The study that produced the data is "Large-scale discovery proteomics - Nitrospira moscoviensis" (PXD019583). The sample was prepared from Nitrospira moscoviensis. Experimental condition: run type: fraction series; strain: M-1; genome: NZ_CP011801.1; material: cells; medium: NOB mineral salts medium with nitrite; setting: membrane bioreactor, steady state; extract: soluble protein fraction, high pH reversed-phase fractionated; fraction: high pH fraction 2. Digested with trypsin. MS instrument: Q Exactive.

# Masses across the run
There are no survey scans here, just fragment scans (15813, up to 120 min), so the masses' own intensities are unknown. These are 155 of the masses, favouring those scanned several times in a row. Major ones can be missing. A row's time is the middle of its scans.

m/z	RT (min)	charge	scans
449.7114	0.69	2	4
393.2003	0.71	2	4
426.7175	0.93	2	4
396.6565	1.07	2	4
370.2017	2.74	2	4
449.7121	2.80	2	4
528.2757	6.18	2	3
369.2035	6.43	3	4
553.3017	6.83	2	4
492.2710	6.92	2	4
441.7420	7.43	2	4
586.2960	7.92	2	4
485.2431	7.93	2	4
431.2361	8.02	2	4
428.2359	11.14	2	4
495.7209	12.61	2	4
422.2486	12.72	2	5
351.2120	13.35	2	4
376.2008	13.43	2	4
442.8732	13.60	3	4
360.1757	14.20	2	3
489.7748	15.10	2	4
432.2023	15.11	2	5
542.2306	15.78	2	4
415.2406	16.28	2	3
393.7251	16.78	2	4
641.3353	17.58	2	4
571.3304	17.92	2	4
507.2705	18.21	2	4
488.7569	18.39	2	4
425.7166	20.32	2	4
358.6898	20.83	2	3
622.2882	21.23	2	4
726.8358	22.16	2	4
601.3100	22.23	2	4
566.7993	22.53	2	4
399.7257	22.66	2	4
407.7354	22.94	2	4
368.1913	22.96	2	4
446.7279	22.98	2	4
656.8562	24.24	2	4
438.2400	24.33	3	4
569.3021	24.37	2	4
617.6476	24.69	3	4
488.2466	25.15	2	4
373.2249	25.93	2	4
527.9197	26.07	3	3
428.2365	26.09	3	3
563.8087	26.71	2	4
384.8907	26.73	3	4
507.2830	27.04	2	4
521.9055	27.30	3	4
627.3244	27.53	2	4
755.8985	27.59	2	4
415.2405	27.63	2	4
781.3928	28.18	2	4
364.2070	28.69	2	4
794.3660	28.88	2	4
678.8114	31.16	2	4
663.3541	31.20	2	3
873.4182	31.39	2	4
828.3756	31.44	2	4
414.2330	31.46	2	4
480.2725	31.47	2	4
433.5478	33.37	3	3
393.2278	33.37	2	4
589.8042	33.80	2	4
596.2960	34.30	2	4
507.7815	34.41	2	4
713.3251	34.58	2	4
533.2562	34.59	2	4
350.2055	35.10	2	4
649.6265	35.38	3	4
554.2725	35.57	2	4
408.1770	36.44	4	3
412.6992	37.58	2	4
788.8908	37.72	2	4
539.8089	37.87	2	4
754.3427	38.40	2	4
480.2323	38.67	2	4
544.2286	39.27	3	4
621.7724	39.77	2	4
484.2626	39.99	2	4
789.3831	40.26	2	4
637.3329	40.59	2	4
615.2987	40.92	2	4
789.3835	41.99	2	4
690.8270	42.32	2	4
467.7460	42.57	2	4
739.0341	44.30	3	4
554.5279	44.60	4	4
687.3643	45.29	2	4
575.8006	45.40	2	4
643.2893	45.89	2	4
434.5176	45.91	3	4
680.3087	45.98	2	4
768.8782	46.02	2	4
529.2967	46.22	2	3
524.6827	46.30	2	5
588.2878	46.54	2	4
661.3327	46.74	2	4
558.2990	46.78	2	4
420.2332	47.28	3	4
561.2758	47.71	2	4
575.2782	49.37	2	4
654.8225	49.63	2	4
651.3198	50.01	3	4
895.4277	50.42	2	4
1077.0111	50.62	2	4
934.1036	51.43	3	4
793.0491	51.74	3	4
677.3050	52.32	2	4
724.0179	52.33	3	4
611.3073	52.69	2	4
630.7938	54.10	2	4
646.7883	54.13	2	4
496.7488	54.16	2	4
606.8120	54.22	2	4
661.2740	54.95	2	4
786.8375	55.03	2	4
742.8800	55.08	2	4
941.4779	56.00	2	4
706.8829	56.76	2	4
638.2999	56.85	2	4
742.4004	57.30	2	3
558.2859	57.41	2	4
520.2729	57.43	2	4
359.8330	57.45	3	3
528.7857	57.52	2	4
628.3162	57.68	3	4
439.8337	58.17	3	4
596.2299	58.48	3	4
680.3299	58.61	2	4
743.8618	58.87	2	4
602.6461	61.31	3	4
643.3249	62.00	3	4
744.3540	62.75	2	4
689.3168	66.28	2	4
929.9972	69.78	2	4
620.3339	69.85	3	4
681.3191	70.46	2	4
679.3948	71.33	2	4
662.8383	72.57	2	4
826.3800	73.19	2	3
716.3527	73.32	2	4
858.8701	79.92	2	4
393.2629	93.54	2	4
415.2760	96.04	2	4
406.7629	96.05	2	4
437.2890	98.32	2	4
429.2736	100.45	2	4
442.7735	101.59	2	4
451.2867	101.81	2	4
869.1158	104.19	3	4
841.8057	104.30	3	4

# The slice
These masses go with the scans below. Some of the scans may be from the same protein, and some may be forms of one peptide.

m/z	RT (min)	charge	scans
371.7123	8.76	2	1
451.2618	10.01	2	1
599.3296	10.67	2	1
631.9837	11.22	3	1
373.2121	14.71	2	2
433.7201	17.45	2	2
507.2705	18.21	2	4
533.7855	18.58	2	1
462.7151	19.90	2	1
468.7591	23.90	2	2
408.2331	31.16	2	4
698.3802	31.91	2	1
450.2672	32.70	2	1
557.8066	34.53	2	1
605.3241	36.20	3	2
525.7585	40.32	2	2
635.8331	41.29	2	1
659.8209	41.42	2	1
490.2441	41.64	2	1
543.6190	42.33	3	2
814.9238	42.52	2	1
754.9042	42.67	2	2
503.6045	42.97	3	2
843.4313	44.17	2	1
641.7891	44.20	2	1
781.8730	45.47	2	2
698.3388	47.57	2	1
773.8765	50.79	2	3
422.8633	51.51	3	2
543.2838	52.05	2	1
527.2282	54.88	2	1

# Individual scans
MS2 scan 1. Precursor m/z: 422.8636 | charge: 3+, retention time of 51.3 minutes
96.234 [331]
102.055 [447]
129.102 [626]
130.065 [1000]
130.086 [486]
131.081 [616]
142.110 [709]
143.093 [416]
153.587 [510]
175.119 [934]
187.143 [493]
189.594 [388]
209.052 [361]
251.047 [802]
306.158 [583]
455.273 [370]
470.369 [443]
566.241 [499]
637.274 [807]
Peak labels: 102.055 E immonium, 131.081 a2, 175.119 y1, 306.158 y2, 566.241 y4, 637.274 y5
Putative peptide: SATADALAMEMR, probability 0.90

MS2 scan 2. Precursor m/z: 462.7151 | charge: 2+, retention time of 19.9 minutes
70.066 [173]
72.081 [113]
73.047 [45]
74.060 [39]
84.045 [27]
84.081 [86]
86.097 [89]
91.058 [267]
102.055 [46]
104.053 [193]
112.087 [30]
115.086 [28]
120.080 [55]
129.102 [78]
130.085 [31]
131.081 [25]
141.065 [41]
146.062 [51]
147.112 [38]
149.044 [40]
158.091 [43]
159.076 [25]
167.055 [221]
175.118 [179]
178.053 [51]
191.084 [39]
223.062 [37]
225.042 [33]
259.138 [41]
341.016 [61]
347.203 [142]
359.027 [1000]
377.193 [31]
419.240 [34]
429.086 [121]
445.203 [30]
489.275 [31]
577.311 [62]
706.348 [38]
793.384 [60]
Peak labels: 72.081 V immonium, 74.060 T immonium, 84.045 E-H2O immonium, 102.055 E immonium, 104.053 M immonium, 112.087 R-NH3 immonium, 158.091 y1-NH3, 175.118 y1, 191.084 a2, 377.193 y3, 577.311 y5, 706.348 y6, 793.384 y7
Putative peptide: MSETVMAR, probability 0.99

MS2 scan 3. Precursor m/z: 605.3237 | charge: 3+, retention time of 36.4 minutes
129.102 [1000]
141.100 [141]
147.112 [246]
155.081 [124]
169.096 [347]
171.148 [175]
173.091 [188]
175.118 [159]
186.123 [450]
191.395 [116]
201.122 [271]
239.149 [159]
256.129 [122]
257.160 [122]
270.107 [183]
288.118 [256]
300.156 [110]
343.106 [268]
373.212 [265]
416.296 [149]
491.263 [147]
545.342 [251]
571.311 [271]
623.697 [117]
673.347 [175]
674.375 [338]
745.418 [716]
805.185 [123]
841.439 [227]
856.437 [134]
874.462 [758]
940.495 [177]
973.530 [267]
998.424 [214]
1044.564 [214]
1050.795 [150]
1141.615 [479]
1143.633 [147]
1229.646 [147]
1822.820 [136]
Peak labels: 129.102 y1-H2O, 147.112 y1, 155.081 int. AT-H2O, 169.096 b2-NH3, 173.091 int. AT, 186.123 b2, 201.122 int. LS, 239.149 b3-H2O, 256.129 int. SPA, 257.160 b3, 270.107 int. ATD-H2O, 288.118 int. ATD, 300.156 int. AVE, 373.212 y6 2+, 416.296 y3, 545.342 y4, 571.311 y10 2+, 673.347 b7, 674.375 y5, 745.418 y6, 841.439 b9, 874.462 y7, 940.495 b10, 973.530 y8, 1044.564 y9, 1141.615 y10
Putative peptide: GKATDLSPAVEAEEIRK, probability 0.99

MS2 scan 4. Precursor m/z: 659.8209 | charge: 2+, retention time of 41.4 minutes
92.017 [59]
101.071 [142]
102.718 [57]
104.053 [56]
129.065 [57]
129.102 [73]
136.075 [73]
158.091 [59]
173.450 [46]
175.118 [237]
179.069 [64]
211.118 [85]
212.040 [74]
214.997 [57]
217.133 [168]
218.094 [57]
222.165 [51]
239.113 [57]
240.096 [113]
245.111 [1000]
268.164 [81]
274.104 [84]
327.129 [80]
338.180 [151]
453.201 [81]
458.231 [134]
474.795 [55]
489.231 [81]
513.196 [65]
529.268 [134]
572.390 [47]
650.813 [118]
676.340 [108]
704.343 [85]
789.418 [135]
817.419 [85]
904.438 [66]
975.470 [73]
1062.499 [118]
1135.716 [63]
Peak labels: 101.071 a1, 158.091 y1-NH3, 175.118 y1, 239.113 b2-H2O, 240.096 b2-NH3, 327.129 b3-NH3, 458.231 y4, 513.196 b5-NH3, 529.268 y5, 650.813 precursor-H2O 2+, 676.340 y6, 789.418 y7, 904.438 y8, 975.470 y9, 1062.499 y10
Putative peptide: QQSADLFAGPER, probability 0.99

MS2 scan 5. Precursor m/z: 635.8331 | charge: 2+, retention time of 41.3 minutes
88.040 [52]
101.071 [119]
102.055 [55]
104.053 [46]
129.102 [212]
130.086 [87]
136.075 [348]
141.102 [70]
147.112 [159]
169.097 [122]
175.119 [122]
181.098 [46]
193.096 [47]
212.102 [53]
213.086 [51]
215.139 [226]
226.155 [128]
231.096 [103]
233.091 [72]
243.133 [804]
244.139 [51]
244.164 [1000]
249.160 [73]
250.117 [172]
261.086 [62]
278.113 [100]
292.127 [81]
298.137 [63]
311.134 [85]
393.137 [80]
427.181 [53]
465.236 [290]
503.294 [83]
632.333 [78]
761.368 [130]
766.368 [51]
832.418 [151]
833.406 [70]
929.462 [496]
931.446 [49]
Peak labels: 101.071 Q immonium, 102.055 E immonium, 175.119 y1, 215.139 a2, 243.133 b2, 298.137 int. PAE, 427.181 int. PAEE, 465.236 y8 2+, 503.294 y4, 632.333 y5, 761.368 y6, 832.418 y7, 929.462 y8
Putative peptide: IEVPAEEVTQR, probability 0.99

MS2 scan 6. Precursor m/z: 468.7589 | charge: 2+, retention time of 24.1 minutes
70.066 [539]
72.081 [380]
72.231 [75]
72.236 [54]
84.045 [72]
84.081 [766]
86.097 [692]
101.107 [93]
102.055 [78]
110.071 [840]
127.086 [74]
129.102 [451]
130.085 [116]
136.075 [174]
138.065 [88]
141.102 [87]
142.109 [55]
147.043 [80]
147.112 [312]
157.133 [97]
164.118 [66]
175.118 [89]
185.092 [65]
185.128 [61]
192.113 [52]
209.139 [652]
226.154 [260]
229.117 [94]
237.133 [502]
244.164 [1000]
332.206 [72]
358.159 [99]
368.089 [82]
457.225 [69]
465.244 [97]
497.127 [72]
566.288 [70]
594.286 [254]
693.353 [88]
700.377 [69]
Peak labels: 70.066 P immonium, 72.081 V immonium, 84.045 E-H2O immonium, 84.081 K-NH3 immonium, 86.097 L/I immonium, 101.107 K immonium, 102.055 E immonium, 110.071 H immonium, 129.102 y1-H2O, 130.085 y1-NH3, 147.112 y1, 209.139 a2, 226.154 y2-H2O, 229.117 int. LD, 237.133 b2, 244.164 y2, 332.206 b3-H2O, 358.159 int. LDE, 457.225 int. VLDE, 465.244 b4, 566.288 a5, 594.286 b5, 693.353 b6
Putative peptide: HVLDEVPK, probability 0.99

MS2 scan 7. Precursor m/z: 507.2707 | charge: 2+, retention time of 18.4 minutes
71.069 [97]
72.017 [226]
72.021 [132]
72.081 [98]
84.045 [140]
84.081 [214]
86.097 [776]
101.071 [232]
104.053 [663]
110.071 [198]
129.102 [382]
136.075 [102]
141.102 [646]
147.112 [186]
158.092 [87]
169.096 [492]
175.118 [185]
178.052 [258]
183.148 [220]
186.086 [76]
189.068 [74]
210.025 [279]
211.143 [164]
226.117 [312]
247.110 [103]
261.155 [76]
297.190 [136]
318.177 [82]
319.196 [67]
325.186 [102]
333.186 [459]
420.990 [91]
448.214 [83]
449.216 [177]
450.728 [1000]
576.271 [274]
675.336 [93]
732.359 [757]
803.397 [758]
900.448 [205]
Peak labels: 72.081 V immonium, 84.045 Q-NH3 immonium, 86.097 L/I immonium, 101.071 Q immonium, 141.102 int. PA-CO, 158.092 y1-NH3, 169.096 int. PA, 175.118 y1, 183.148 a2, 211.143 b2, 226.117 int. PAG, 325.186 int. PAGV, 333.186 y3, 448.214 y4, 450.728 y9 2+, 576.271 y5, 675.336 y6, 732.359 y7, 803.397 y8, 900.448 y9
Putative peptide: IPAGVQDGTR, probability 0.99

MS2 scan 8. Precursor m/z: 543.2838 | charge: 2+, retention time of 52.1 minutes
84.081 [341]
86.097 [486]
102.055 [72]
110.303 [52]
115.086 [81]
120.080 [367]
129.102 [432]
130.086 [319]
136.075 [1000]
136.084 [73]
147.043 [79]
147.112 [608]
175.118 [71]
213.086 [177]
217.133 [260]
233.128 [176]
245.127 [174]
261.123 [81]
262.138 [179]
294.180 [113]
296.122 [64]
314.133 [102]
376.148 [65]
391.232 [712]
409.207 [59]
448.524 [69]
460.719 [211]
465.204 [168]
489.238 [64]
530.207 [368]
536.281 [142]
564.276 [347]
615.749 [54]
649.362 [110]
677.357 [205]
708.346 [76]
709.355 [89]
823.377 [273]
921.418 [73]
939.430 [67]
Peak labels: none made
Putative peptide: none found

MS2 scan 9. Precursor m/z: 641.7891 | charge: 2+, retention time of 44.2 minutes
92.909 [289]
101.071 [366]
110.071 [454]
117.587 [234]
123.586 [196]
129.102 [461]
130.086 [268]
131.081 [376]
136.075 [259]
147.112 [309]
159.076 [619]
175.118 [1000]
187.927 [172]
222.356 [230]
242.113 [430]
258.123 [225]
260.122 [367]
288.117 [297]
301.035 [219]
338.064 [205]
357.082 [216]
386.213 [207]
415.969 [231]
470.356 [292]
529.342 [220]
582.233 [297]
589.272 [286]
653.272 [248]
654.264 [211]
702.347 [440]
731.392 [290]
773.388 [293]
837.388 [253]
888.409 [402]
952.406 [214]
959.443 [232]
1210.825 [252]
Against scan 1, this peptide measures about 15.99 Da heavier. Shared peaks include that scan's y1. Moved by the same mass: scan 1's y4 to 582.233, y5 to 653.272.
Peak labels: 131.081 a2, 159.076 b2, 175.118 y1, 242.113 b3-H2O, 260.122 b3, 288.117 int. TAD, 582.233 y4, 589.272 y11-H2O 2+, 653.272 y5, 773.388 y7-CH4SO, 837.388 y7, 952.406 y8
Putative peptide: SATADALAM[+15.9949]EMR, probability 0.60 or SATADALAMEM[+15.9949]R, probability 0.40
Too few site-determining ions to place the modification firmly.

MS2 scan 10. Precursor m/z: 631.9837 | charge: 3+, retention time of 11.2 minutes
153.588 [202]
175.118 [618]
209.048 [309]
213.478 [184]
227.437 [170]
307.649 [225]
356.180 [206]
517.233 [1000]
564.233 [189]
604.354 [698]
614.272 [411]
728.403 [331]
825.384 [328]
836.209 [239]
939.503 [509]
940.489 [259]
Peak labels: 175.118 y1, 307.649 b6 2+, 356.180 b7 2+, 517.233 b5, 728.403 y7, 825.384 b8, 939.503 y9
Putative peptide: RADSSPPNQPNGPEAAKR picked at isotope +2, probability 0.90

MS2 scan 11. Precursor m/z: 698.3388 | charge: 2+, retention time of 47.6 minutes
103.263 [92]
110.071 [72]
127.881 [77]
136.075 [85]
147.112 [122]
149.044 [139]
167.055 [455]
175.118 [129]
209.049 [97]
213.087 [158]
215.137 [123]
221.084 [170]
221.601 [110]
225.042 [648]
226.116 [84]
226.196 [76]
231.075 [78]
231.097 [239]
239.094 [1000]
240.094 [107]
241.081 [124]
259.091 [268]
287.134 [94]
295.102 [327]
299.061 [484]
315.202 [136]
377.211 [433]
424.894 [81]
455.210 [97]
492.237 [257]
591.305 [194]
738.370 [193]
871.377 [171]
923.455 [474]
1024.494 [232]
Peak labels: 175.118 y1, 231.097 a2, 241.081 b2-H2O, 259.091 b2, 287.134 int. TGQ, 377.211 y3, 455.210 b4-H2O, 492.237 y4, 591.305 y5, 738.370 y6, 923.455 y8, 1024.494 y9
Putative peptide: EELTGQFVN[+0.9840]TTR, probability 0.99

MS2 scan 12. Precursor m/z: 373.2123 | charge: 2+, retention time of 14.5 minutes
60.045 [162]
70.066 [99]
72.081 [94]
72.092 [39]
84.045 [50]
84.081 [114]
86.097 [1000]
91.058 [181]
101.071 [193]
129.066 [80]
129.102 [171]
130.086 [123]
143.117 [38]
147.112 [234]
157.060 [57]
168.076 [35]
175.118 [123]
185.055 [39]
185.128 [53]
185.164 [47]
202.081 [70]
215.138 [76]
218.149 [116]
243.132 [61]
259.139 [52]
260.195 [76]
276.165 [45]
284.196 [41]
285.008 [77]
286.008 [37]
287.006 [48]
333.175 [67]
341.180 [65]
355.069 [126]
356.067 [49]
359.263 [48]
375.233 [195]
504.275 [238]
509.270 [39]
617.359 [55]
Peak labels: 72.081 V immonium, 84.045 E-H2O immonium, 86.097 L/I immonium, 101.071 a2, 129.066 b2, 175.118 y1, 185.128 int. AL, 215.138 int. LE-CO, 243.132 int. LE, 259.139 y2-NH3, 276.165 y2, 375.233 y3, 504.275 y4, 617.359 y5
Putative peptide: GALEVTR, probability 0.95

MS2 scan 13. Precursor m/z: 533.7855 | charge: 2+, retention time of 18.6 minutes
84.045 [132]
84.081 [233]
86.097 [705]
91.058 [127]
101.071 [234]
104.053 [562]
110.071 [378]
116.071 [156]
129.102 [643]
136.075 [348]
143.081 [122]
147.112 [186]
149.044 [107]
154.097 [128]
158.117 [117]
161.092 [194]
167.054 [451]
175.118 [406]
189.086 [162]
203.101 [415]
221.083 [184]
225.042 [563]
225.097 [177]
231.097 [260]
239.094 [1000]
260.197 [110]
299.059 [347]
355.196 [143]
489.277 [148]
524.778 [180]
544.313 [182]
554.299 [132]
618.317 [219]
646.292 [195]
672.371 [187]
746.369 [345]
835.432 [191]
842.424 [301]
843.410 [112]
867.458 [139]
Peak labels: 84.045 E-H2O immonium, 86.097 L/I immonium, 101.071 a1, 110.071 H immonium, 175.118 y1, 524.778 precursor-H2O 2+, 554.299 y4, 746.369 b7-NH3, 867.458 y7
Putative peptide: QALAEHLER, probability 0.90

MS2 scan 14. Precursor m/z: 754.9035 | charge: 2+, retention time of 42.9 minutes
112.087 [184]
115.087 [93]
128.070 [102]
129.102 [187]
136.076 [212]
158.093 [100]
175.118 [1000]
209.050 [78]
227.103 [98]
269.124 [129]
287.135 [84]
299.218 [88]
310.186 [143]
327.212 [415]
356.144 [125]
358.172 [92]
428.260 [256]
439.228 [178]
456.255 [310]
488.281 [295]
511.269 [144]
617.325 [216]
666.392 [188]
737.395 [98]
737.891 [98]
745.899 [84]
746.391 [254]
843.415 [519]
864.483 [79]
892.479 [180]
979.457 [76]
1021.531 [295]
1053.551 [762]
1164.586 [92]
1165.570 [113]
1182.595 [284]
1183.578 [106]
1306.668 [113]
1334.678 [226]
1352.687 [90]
Peak labels: 112.087 R-NH3 immonium, 158.093 y1-NH3, 175.118 y1, 227.103 int. EP, 287.135 y2-NH3, 299.218 a3, 310.186 b3-NH3, 327.212 b3, 356.144 int. PEE, 358.172 y3-NH3, 428.260 a4, 439.228 b4-NH3, 456.255 b4, 488.281 y4, 511.269 b9 2+, 617.325 y5, 666.392 b6, 745.899 precursor-H2O 2+, 746.391 precursor-NH3 2+, 843.415 y7, 892.479 b8, 1021.531 b9, 1053.551 y9, 1164.586 y10-H2O, 1165.570 y10-NH3, 1182.595 y10, 1334.678 b12
Putative peptide: LGREPLPEEIAER, probability 0.99

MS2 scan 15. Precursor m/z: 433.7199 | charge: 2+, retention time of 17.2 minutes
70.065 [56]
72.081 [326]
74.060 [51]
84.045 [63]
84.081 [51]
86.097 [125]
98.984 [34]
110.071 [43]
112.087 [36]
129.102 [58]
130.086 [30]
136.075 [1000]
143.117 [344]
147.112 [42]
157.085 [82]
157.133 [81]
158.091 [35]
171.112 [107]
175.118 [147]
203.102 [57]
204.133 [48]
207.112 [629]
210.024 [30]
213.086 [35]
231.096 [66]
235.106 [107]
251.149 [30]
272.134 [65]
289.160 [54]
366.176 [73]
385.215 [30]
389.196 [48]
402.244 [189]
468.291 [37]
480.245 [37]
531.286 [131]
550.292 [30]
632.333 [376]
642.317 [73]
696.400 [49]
Peak labels: 74.060 T immonium, 84.045 E-H2O immonium, 86.097 L/I immonium, 112.087 R-NH3 immonium, 136.075 Y immonium, 158.091 y1-NH3, 175.118 y1, 203.102 int. TE-CO, 207.112 a2, 213.086 int. TE-H2O, 231.096 int. TE, 235.106 b2, 272.134 y2-NH3, 289.160 y2, 385.215 y3-NH3, 389.196 y6-H2O 2+, 402.244 y3, 531.286 y4, 632.333 y5
Putative peptide: AYTELNR, probability 0.99

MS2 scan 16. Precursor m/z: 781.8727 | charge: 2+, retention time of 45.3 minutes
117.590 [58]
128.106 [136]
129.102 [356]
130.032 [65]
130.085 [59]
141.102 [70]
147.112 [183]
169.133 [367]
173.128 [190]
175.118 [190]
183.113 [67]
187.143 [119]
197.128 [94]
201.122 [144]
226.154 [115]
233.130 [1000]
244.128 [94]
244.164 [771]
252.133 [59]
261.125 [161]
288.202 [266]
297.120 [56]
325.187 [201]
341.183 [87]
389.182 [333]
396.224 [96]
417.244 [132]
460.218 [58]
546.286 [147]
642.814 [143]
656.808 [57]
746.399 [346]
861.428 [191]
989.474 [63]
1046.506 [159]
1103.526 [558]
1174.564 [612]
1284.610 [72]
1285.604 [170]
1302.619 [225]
Peak labels: 173.128 int. SI-CO, 175.118 y1, 183.113 int. SI-H2O, 197.128 b2-CH4SO, 201.122 int. SI, 233.130 a2, 261.125 b2, 288.202 y2, 325.187 b3-CH4SO, 389.182 b3, 396.224 b4-CH4SO, 417.244 y3, 460.218 b4, 546.286 y4, 642.814 y12-H2O 2+, 746.399 y6, 861.428 y7, 989.474 y8, 1046.506 y9, 1103.526 y10, 1174.564 y11, 1284.610 y12-H2O, 1285.604 y12-NH3, 1302.619 y12
Putative peptide: M[+15.9949]IQAGGQDSIEELR, probability 0.99

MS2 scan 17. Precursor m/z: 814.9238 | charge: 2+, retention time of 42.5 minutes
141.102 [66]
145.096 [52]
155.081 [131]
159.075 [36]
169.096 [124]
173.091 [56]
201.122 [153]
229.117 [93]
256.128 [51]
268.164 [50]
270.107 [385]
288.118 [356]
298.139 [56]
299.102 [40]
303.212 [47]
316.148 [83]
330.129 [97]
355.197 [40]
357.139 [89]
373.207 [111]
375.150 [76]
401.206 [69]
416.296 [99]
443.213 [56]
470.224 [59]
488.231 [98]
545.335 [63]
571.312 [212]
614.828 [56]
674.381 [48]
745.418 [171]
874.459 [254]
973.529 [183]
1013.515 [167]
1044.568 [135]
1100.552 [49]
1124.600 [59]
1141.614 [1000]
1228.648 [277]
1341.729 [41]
Against scan 3, the neutral mass is about 185.12 Da lighter. The peaks in common include scan 3's y4, y5, y6, y7, y8, y9, y10 and y10 2+. Shifted by that mass: that scan's b7 to 488.231 (b5 here).
Peak labels: 141.102 int. PA-CO, 145.096 a2, 155.081 b2-H2O, 169.096 int. PA, 173.091 b2, 201.122 int. LS, 229.117 int. DL, 256.128 int. SPA, 268.164 int. PAV, 270.107 b3-H2O, 288.118 b3, 298.139 int. DLS-H2O, 303.212 y2, 316.148 int. DLS, 330.129 int. EAE, 355.197 int. SPAV, 373.207 a4, 401.206 b4, 416.296 y3, 443.213 int. AEEI, 470.224 b5-H2O, 488.231 b5, 545.335 y4, 571.312 y10 2+, 614.828 y11 2+, 674.381 y5, 745.418 y6, 874.459 y7, 973.529 y8, 1044.568 y9, 1124.600 y10-NH3, 1141.614 y10, 1228.648 y11, 1341.729 y12
Putative peptide: ATDLSPAVEAEEIRK, probability 0.99

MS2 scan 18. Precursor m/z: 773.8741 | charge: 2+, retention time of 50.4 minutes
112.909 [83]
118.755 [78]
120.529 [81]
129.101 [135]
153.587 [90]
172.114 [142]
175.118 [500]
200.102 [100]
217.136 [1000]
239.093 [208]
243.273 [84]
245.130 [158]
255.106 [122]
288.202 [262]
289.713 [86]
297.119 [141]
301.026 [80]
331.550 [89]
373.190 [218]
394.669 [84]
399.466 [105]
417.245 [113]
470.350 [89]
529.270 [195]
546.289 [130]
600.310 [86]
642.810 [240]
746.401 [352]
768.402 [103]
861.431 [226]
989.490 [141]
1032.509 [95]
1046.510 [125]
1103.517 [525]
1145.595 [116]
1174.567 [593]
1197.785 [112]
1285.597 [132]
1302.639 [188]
Against scan 16, this peptide measures about 16.00 Da lighter. Shared peaks include scan 16's y3, y4, y6, y7, y8, y9, y11 and y12. Shifted by that mass: that scan's b2 to 245.130, b3 to 373.190.
Peak labels: 175.118 y1, 200.102 int. QA, 217.136 a2, 245.130 b2, 288.202 y2, 373.190 b3, 417.245 y3, 546.289 y4, 642.810 y12-H2O 2+, 746.401 y6, 861.431 y7, 989.490 y8, 1046.510 y9, 1174.567 y11, 1285.597 y12-NH3, 1302.639 y12
Putative peptide: MIQAGGQDSIEELR, probability 0.99

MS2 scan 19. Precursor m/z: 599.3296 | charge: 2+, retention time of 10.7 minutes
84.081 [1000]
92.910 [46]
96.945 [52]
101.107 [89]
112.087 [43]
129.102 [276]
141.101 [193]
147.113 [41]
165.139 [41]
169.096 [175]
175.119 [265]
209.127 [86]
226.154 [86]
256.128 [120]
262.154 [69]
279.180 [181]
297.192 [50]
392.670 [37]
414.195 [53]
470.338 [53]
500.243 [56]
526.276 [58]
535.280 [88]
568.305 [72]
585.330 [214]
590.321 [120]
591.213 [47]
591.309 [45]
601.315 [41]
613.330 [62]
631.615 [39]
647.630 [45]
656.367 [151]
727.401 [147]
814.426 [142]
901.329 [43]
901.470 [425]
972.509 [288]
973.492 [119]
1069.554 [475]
Peak labels: 84.081 K-NH3 immonium, 101.107 a1, 112.087 R-NH3 immonium, 141.101 int. PA-CO, 169.096 int. PA, 175.119 y1, 209.127 b2-NH3, 226.154 b2, 256.128 int. PAS, 279.180 b3-H2O, 297.192 b3, 414.195 int. PASSA, 526.276 y11-H2O 2+, 535.280 y11 2+, 568.305 y5-NH3, 585.330 y5, 590.321 precursor-H2O 2+, 613.330 b7, 656.367 y6, 727.401 y7, 814.426 y8, 901.470 y9, 972.509 y10, 1069.554 y11
Putative peptide: KPASSAAPLAER, probability 0.99

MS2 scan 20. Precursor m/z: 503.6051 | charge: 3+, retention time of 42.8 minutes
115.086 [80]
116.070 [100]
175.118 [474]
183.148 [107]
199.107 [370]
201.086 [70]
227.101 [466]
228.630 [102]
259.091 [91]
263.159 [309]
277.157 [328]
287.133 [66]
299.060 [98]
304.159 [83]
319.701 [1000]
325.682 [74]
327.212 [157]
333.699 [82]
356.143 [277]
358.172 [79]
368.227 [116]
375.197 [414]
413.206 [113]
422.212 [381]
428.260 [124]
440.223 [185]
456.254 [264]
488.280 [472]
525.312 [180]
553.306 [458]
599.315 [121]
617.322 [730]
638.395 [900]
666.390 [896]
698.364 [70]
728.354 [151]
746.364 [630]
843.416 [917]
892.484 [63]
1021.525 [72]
The same neutral mass as scan 14, at another charge and at about the same time. The peaks in common include that scan's b4, b6, b8, b9, y1, y4, y5 and y7.
Peak labels: 175.118 y1, 199.107 int. EP-CO, 201.086 int. AE, 227.101 int. EP, 228.630 b4 2+, 259.091 int. EE, 277.157 b5 2+, 287.133 y2-NH3, 304.159 y2, 327.212 b3, 333.699 b6 2+, 356.143 int. PEE, 358.172 y3-NH3, 375.197 y3, 413.206 y7-H2O 2+, 422.212 y7 2+, 428.260 a4, 440.223 int. GREP, 456.254 b4, 488.280 y4, 525.312 a5, 553.306 b5, 599.315 y5-H2O, 617.322 y5, 638.395 a6, 666.390 b6, 698.364 y12 2+, 728.354 y6-H2O, 746.364 y6, 843.416 y7, 892.484 b8, 1021.525 b9
Putative peptide: LGREPLPEEIAER, probability 0.99

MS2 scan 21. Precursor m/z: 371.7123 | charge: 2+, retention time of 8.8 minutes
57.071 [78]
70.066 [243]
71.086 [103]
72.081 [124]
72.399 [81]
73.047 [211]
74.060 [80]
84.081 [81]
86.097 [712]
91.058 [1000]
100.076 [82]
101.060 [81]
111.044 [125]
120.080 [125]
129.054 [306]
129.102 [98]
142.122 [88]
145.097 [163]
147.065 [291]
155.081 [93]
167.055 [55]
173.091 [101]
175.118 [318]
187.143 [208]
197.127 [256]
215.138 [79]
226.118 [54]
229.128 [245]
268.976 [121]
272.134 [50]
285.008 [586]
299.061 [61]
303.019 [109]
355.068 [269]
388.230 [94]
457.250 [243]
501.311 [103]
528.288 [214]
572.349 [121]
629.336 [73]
Peak labels: 70.066 P immonium, 74.060 T immonium, 86.097 L/I immonium, 175.118 y1, 187.143 a2, 197.127 b2-H2O, 215.138 b2, 229.128 y4 2+, 272.134 y2-NH3, 457.250 y4, 528.288 y5, 629.336 y6
Putative peptide: LTAPANR, probability 0.98

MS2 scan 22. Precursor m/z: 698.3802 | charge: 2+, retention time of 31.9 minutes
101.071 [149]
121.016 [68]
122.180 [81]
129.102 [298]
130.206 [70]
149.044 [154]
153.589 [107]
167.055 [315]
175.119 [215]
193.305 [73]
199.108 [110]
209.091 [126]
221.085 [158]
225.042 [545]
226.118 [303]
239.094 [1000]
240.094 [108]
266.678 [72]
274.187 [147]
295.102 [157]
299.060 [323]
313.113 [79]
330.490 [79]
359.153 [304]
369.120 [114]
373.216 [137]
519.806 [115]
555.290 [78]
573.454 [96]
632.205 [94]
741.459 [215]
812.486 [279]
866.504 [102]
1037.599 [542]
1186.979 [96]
Peak labels: 101.071 Q immonium, 175.119 y1, 226.118 b2-H2O, 359.153 b3, 373.216 y3, 741.459 y7, 812.486 y8, 1037.599 y10
Putative peptide: DKDPQAGLVVTPR, probability 0.90

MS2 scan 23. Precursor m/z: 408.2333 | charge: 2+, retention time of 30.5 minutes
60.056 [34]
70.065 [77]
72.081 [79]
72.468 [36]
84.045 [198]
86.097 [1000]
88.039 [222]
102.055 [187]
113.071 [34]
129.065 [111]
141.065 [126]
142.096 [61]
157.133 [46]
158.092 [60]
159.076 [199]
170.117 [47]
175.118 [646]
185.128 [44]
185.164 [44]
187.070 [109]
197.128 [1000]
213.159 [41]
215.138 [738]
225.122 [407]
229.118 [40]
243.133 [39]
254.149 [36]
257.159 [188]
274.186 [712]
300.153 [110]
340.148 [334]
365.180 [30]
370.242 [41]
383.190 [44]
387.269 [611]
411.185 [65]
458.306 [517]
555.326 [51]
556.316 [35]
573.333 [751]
Peak labels: 72.081 V immonium, 84.045 E-H2O immonium, 86.097 L/I immonium, 88.039 D immonium, 102.055 a1, 157.133 int. AI-CO, 158.092 y1-NH3, 159.076 int. DA-CO, 175.118 y1, 185.128 int. AI, 185.164 int. IV-CO, 187.070 int. DA, 213.159 int. IV, 215.138 a2, 225.122 b2-H2O, 229.118 int. LD, 243.133 b2, 257.159 y2-NH3, 274.186 y2, 300.153 int. LDA, 340.148 b3-H2O, 370.242 y3-NH3, 387.269 y3, 411.185 b4-H2O, 458.306 y4, 555.326 y5-H2O, 573.333 y5
Putative peptide: ELDAIVR, probability 0.99

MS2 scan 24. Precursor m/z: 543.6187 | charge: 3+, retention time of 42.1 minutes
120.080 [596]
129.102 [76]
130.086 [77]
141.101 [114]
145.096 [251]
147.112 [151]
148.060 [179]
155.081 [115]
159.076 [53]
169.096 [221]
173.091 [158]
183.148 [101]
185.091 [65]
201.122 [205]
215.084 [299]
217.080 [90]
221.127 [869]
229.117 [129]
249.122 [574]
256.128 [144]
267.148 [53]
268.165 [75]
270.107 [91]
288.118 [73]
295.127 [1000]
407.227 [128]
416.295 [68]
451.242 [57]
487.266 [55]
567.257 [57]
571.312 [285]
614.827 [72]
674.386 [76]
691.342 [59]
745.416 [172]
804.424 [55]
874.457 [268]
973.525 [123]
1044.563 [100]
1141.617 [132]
The same neutral mass as scan 17, at another charge and at about the same time. The peaks in common include scan 17's y5, y6, y7, y8, y9, y10, y10 2+ and y11 2+.
Peak labels: 129.102 y1-H2O, 130.086 y1-NH3, 145.096 a2, 147.112 y1, 155.081 b2-H2O, 173.091 b2, 256.128 int. SPA, 268.165 int. PAV, 270.107 b3-H2O, 288.118 b3, 416.295 y3, 487.266 y8 2+, 571.312 y10 2+, 614.827 y11 2+, 674.386 y5, 745.416 y6, 874.457 y7, 973.525 y8, 1044.563 y9, 1141.617 y10
Putative peptide: ATDLSPAVEAEEIRK, probability 0.99

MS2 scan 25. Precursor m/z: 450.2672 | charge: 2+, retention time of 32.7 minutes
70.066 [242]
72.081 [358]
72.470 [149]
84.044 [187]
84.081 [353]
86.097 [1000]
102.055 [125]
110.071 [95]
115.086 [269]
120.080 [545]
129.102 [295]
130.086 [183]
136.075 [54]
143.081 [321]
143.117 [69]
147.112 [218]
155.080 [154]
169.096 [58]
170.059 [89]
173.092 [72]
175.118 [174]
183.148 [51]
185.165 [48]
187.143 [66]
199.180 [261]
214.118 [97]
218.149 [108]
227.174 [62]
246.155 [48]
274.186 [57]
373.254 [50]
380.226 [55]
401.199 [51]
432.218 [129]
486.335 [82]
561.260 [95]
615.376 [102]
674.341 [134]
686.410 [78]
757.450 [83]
Peak labels: 72.081 V immonium, 84.044 E-H2O immonium, 86.097 L/I immonium, 102.055 E immonium, 115.086 a2, 143.081 b2, 214.118 b3, 274.186 y2, 373.254 y3, 486.335 y4, 615.376 y5, 686.410 y6, 757.450 y7
Putative peptide: AAAAEIVRV, probability 0.99

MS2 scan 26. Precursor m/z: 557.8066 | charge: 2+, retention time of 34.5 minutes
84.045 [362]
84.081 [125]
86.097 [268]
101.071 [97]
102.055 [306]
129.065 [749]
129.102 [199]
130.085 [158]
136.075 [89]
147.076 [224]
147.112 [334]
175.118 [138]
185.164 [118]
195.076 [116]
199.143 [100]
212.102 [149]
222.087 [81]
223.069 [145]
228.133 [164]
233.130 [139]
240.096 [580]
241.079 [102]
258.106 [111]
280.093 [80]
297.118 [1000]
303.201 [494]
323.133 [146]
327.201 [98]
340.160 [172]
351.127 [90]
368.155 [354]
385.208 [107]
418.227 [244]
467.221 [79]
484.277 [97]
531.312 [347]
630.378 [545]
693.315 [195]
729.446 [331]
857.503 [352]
Peak labels: 84.045 E-H2O immonium, 84.081 K-NH3 immonium, 86.097 L/I immonium, 101.071 Q immonium, 102.055 a1, 129.065 int. GA, 129.102 y1-H2O, 130.085 y1-NH3, 147.112 y1, 199.143 int. VV, 228.133 int. GAV, 240.096 b2-H2O, 241.079 b2-NH3, 258.106 b2, 297.118 b3-H2O, 303.201 y3, 327.201 int. GAVV, 368.155 b4-H2O, 385.208 int. VLDG, 418.227 y4, 467.221 b5-H2O, 484.277 y10-H2O 2+, 531.312 y5, 630.378 y6, 729.446 y7, 857.503 y9
Putative peptide: EQGAVVLDGVK, probability 0.99

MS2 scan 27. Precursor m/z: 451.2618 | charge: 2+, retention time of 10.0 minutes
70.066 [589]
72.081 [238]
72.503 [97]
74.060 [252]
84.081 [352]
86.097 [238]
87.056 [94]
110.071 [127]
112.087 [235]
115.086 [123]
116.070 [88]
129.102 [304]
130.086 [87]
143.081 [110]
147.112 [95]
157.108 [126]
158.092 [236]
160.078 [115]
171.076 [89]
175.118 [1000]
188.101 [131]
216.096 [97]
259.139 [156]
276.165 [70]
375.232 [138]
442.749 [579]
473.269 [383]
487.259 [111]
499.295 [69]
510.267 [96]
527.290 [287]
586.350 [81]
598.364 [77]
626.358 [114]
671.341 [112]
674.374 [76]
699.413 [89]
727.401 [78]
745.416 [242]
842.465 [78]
Relative to scan 12, this peptide measures about 156.10 Da heavier. The peaks in common include scan 12's y1, y2 and y3.
Peak labels: 72.081 V immonium, 74.060 T immonium, 86.097 L/I immonium, 112.087 R-NH3 immonium, 157.108 y1-H2O, 158.092 y1-NH3, 175.118 y1, 259.139 y2-NH3, 276.165 y2, 375.232 y3, 442.749 precursor-NH3 2+, 499.295 a5, 510.267 b5-NH3, 527.290 b5, 598.364 a6, 626.358 b6, 699.413 a7, 727.401 b7, 745.416 y7
Putative peptide: RGALEVTR, probability 0.99

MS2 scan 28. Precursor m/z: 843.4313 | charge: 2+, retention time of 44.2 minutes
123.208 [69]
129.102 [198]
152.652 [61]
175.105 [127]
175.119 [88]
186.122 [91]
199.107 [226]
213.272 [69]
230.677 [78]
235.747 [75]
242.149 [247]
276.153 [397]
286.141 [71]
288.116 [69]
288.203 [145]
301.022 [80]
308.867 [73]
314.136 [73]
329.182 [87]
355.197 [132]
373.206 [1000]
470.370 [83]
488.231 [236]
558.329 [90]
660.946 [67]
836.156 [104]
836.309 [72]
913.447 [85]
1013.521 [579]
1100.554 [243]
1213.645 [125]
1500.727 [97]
Against scan 3, the neutral mass is about 128.10 Da lighter. Shared peaks include that scan's b2. Moved by the same mass: that scan's y3 to 288.203 (y2 here), y10 to 1013.521 (y9 here).
Peak labels: 175.119 y1, 186.122 b2, 288.116 int. ATD, 288.203 y2, 355.197 int. SPAV, 1013.521 y9, 1100.554 y10, 1213.645 y11, 1500.727 y14
Putative peptide: GKATDLSPAVEAEEIR, probability 0.90

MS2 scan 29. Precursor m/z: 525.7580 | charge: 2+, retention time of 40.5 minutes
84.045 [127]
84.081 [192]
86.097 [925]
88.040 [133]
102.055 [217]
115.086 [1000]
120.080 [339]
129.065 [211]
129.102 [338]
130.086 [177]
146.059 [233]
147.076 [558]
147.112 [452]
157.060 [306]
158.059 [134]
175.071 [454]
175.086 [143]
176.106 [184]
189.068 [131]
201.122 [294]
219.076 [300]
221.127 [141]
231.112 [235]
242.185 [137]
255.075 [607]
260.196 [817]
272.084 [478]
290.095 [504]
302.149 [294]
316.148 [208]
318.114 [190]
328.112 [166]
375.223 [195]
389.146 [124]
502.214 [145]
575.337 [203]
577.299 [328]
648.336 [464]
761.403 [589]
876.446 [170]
Peak labels: 84.045 E-H2O immonium, 84.081 K-NH3 immonium, 86.097 L/I immonium, 88.040 D immonium, 102.055 E immonium, 129.065 int. AG, 129.102 y1-H2O, 130.086 y1-NH3, 147.076 a2, 147.112 y1, 157.060 b2-H2O, 175.071 b2, 189.068 int. GM, 242.185 y2-H2O, 260.196 y2, 272.084 b3-H2O, 290.095 b3, 316.148 int. SDL, 389.146 int. AGME, 577.299 y5, 648.336 y6, 876.446 y8
Putative peptide: SSDLAGMELK, probability 0.99

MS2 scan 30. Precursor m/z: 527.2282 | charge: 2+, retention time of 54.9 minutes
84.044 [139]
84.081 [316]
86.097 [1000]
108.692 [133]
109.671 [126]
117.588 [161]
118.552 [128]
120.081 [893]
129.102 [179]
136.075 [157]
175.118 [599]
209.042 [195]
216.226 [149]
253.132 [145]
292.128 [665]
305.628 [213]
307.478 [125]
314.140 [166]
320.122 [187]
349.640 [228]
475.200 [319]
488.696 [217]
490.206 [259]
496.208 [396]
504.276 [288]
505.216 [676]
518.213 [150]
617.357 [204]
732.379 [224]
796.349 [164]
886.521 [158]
Peak labels: none made
Putative peptide: unassigned

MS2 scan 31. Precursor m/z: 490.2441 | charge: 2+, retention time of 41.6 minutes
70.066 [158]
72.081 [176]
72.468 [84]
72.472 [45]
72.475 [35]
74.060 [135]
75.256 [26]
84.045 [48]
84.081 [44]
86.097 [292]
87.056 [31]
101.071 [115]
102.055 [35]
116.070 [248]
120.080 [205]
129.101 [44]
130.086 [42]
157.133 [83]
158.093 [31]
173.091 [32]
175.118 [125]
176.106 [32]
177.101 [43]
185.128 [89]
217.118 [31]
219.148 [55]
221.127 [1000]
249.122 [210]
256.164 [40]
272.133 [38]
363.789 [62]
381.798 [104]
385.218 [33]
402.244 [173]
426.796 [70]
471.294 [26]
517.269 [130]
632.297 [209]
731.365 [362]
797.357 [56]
Peak labels: 72.081 V immonium, 74.060 a1, 86.097 L/I immonium, 87.056 N immonium, 120.080 F immonium, 158.093 y1-NH3, 175.118 y1, 221.127 a2, 249.122 b2, 272.133 y2-NH3, 385.218 y3-NH3, 402.244 y3, 517.269 y4, 632.297 y5, 731.365 y6
Putative peptide: TFVDDLNR, probability 0.99

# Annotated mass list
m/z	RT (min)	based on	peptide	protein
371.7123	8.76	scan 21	LTAPANR	Putative ATPase, AAA family (A0A0K2G8G9)
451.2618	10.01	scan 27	RGALEVTR	devR
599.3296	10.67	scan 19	KPASSAAPLAER	Replication-associated recombination protein A (A0A0K2GIL3)
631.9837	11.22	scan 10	RADSSPPNQPNGPEAAKR picked at isotope +2	Putative ATPase, AAA family (A0A0K2G8G9)
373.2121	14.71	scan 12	GALEVTR	devR
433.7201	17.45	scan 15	AYTELNR	tig
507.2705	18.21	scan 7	IPAGVQDGTR	dnaJ
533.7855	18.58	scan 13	QALAEHLER	Putative site-specific recombinase transmembrane protein (A0A0K2G9Y1)
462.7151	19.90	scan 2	MSETVMAR	ybbA
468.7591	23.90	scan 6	HVLDEVPK	Putative ATPase, AAA family (A0A0K2G8G9)
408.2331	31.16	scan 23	ELDAIVR	tig
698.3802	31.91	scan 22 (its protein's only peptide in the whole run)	DKDPQAGLVVTPR	Putative NiFe hydrogenase large subunit (A0A088NAA0) (rests on one peptide)
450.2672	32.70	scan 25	AAAAEIVRV	Putative ATPase, AAA family (A0A0K2G8G9)
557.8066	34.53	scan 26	EQGAVVLDGVK	devR
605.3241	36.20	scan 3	GKATDLSPAVEAEEIRK	tig
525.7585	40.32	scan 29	SSDLAGMELK	Putative ATPase, AAA family (A0A0K2G8G9)
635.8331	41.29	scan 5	IEVPAEEVTQR	tig
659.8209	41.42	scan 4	QQSADLFAGPER	Replication-associated recombination protein A (A0A0K2GIL3)
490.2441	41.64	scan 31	TFVDDLNR	Putative Vitamin B12 import system, periplasmic binding protein BtuF (A0A0K2GCB6)
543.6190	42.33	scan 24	ATDLSPAVEAEEIRK	tig
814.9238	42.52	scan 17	ATDLSPAVEAEEIRK	tig
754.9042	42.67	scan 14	LGREPLPEEIAER	rpoD
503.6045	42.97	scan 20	LGREPLPEEIAER	rpoD
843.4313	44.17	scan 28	GKATDLSPAVEAEEIR	tig
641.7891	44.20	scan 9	SATADALAM[+15.9949]EMR (site uncertain)	Putative Vitamin B12 import system, periplasmic binding protein BtuF (A0A0K2GCB6)
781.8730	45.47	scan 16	M[+15.9949]IQAGGQDSIEELR	tig
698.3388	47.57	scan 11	EELTGQFVN[+0.9840]TTR	fabI
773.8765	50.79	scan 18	MIQAGGQDSIEELR	tig
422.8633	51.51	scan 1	SATADALAMEMR	Putative Vitamin B12 import system, periplasmic binding protein BtuF (A0A0K2GCB6)
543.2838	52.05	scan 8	not assigned	-
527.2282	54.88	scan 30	not assigned	-

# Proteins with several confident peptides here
- Scans 1, 9 and 31: 2 peptides of Putative Vitamin B12 import system, periplasmic binding protein BtuF (NITMOv2_1827, A0A0K2GCB6). These scans cover residues 22-29 and 144-155 of its 290 residues.
- Scans 3, 5, 15, 16, 17, 18, 23, 24 and 28: 7 peptides of Trigger factor (tig, A0A0K2G6S9). These scans cover residues 19-29, 33-39, 320-326, 335-351 and 407-420 of its 440 residues.
- Scans 4 and 19: 2 peptides of Replication-associated recombination protein A (NITMOv2_4058, A0A0K2GIL3). These scans cover residues 5-28 of its 431 residues.
- Scans 6, 10, 21, 25 and 29: 5 peptides of Putative ATPase, AAA family (NITMOv2_0800, A0A0K2G8G9). These scans cover residues 6-23, 83-89, 178-187, 213-220 and 422-430 of its 582 residues.
- Scans 12, 26 and 27: 3 peptides of CRISPR-associated protein Cas7/Cst2/DevR (devR, A0A0K2GBH8). These scans cover residues 139-146 and 287-297 of its 314 residues.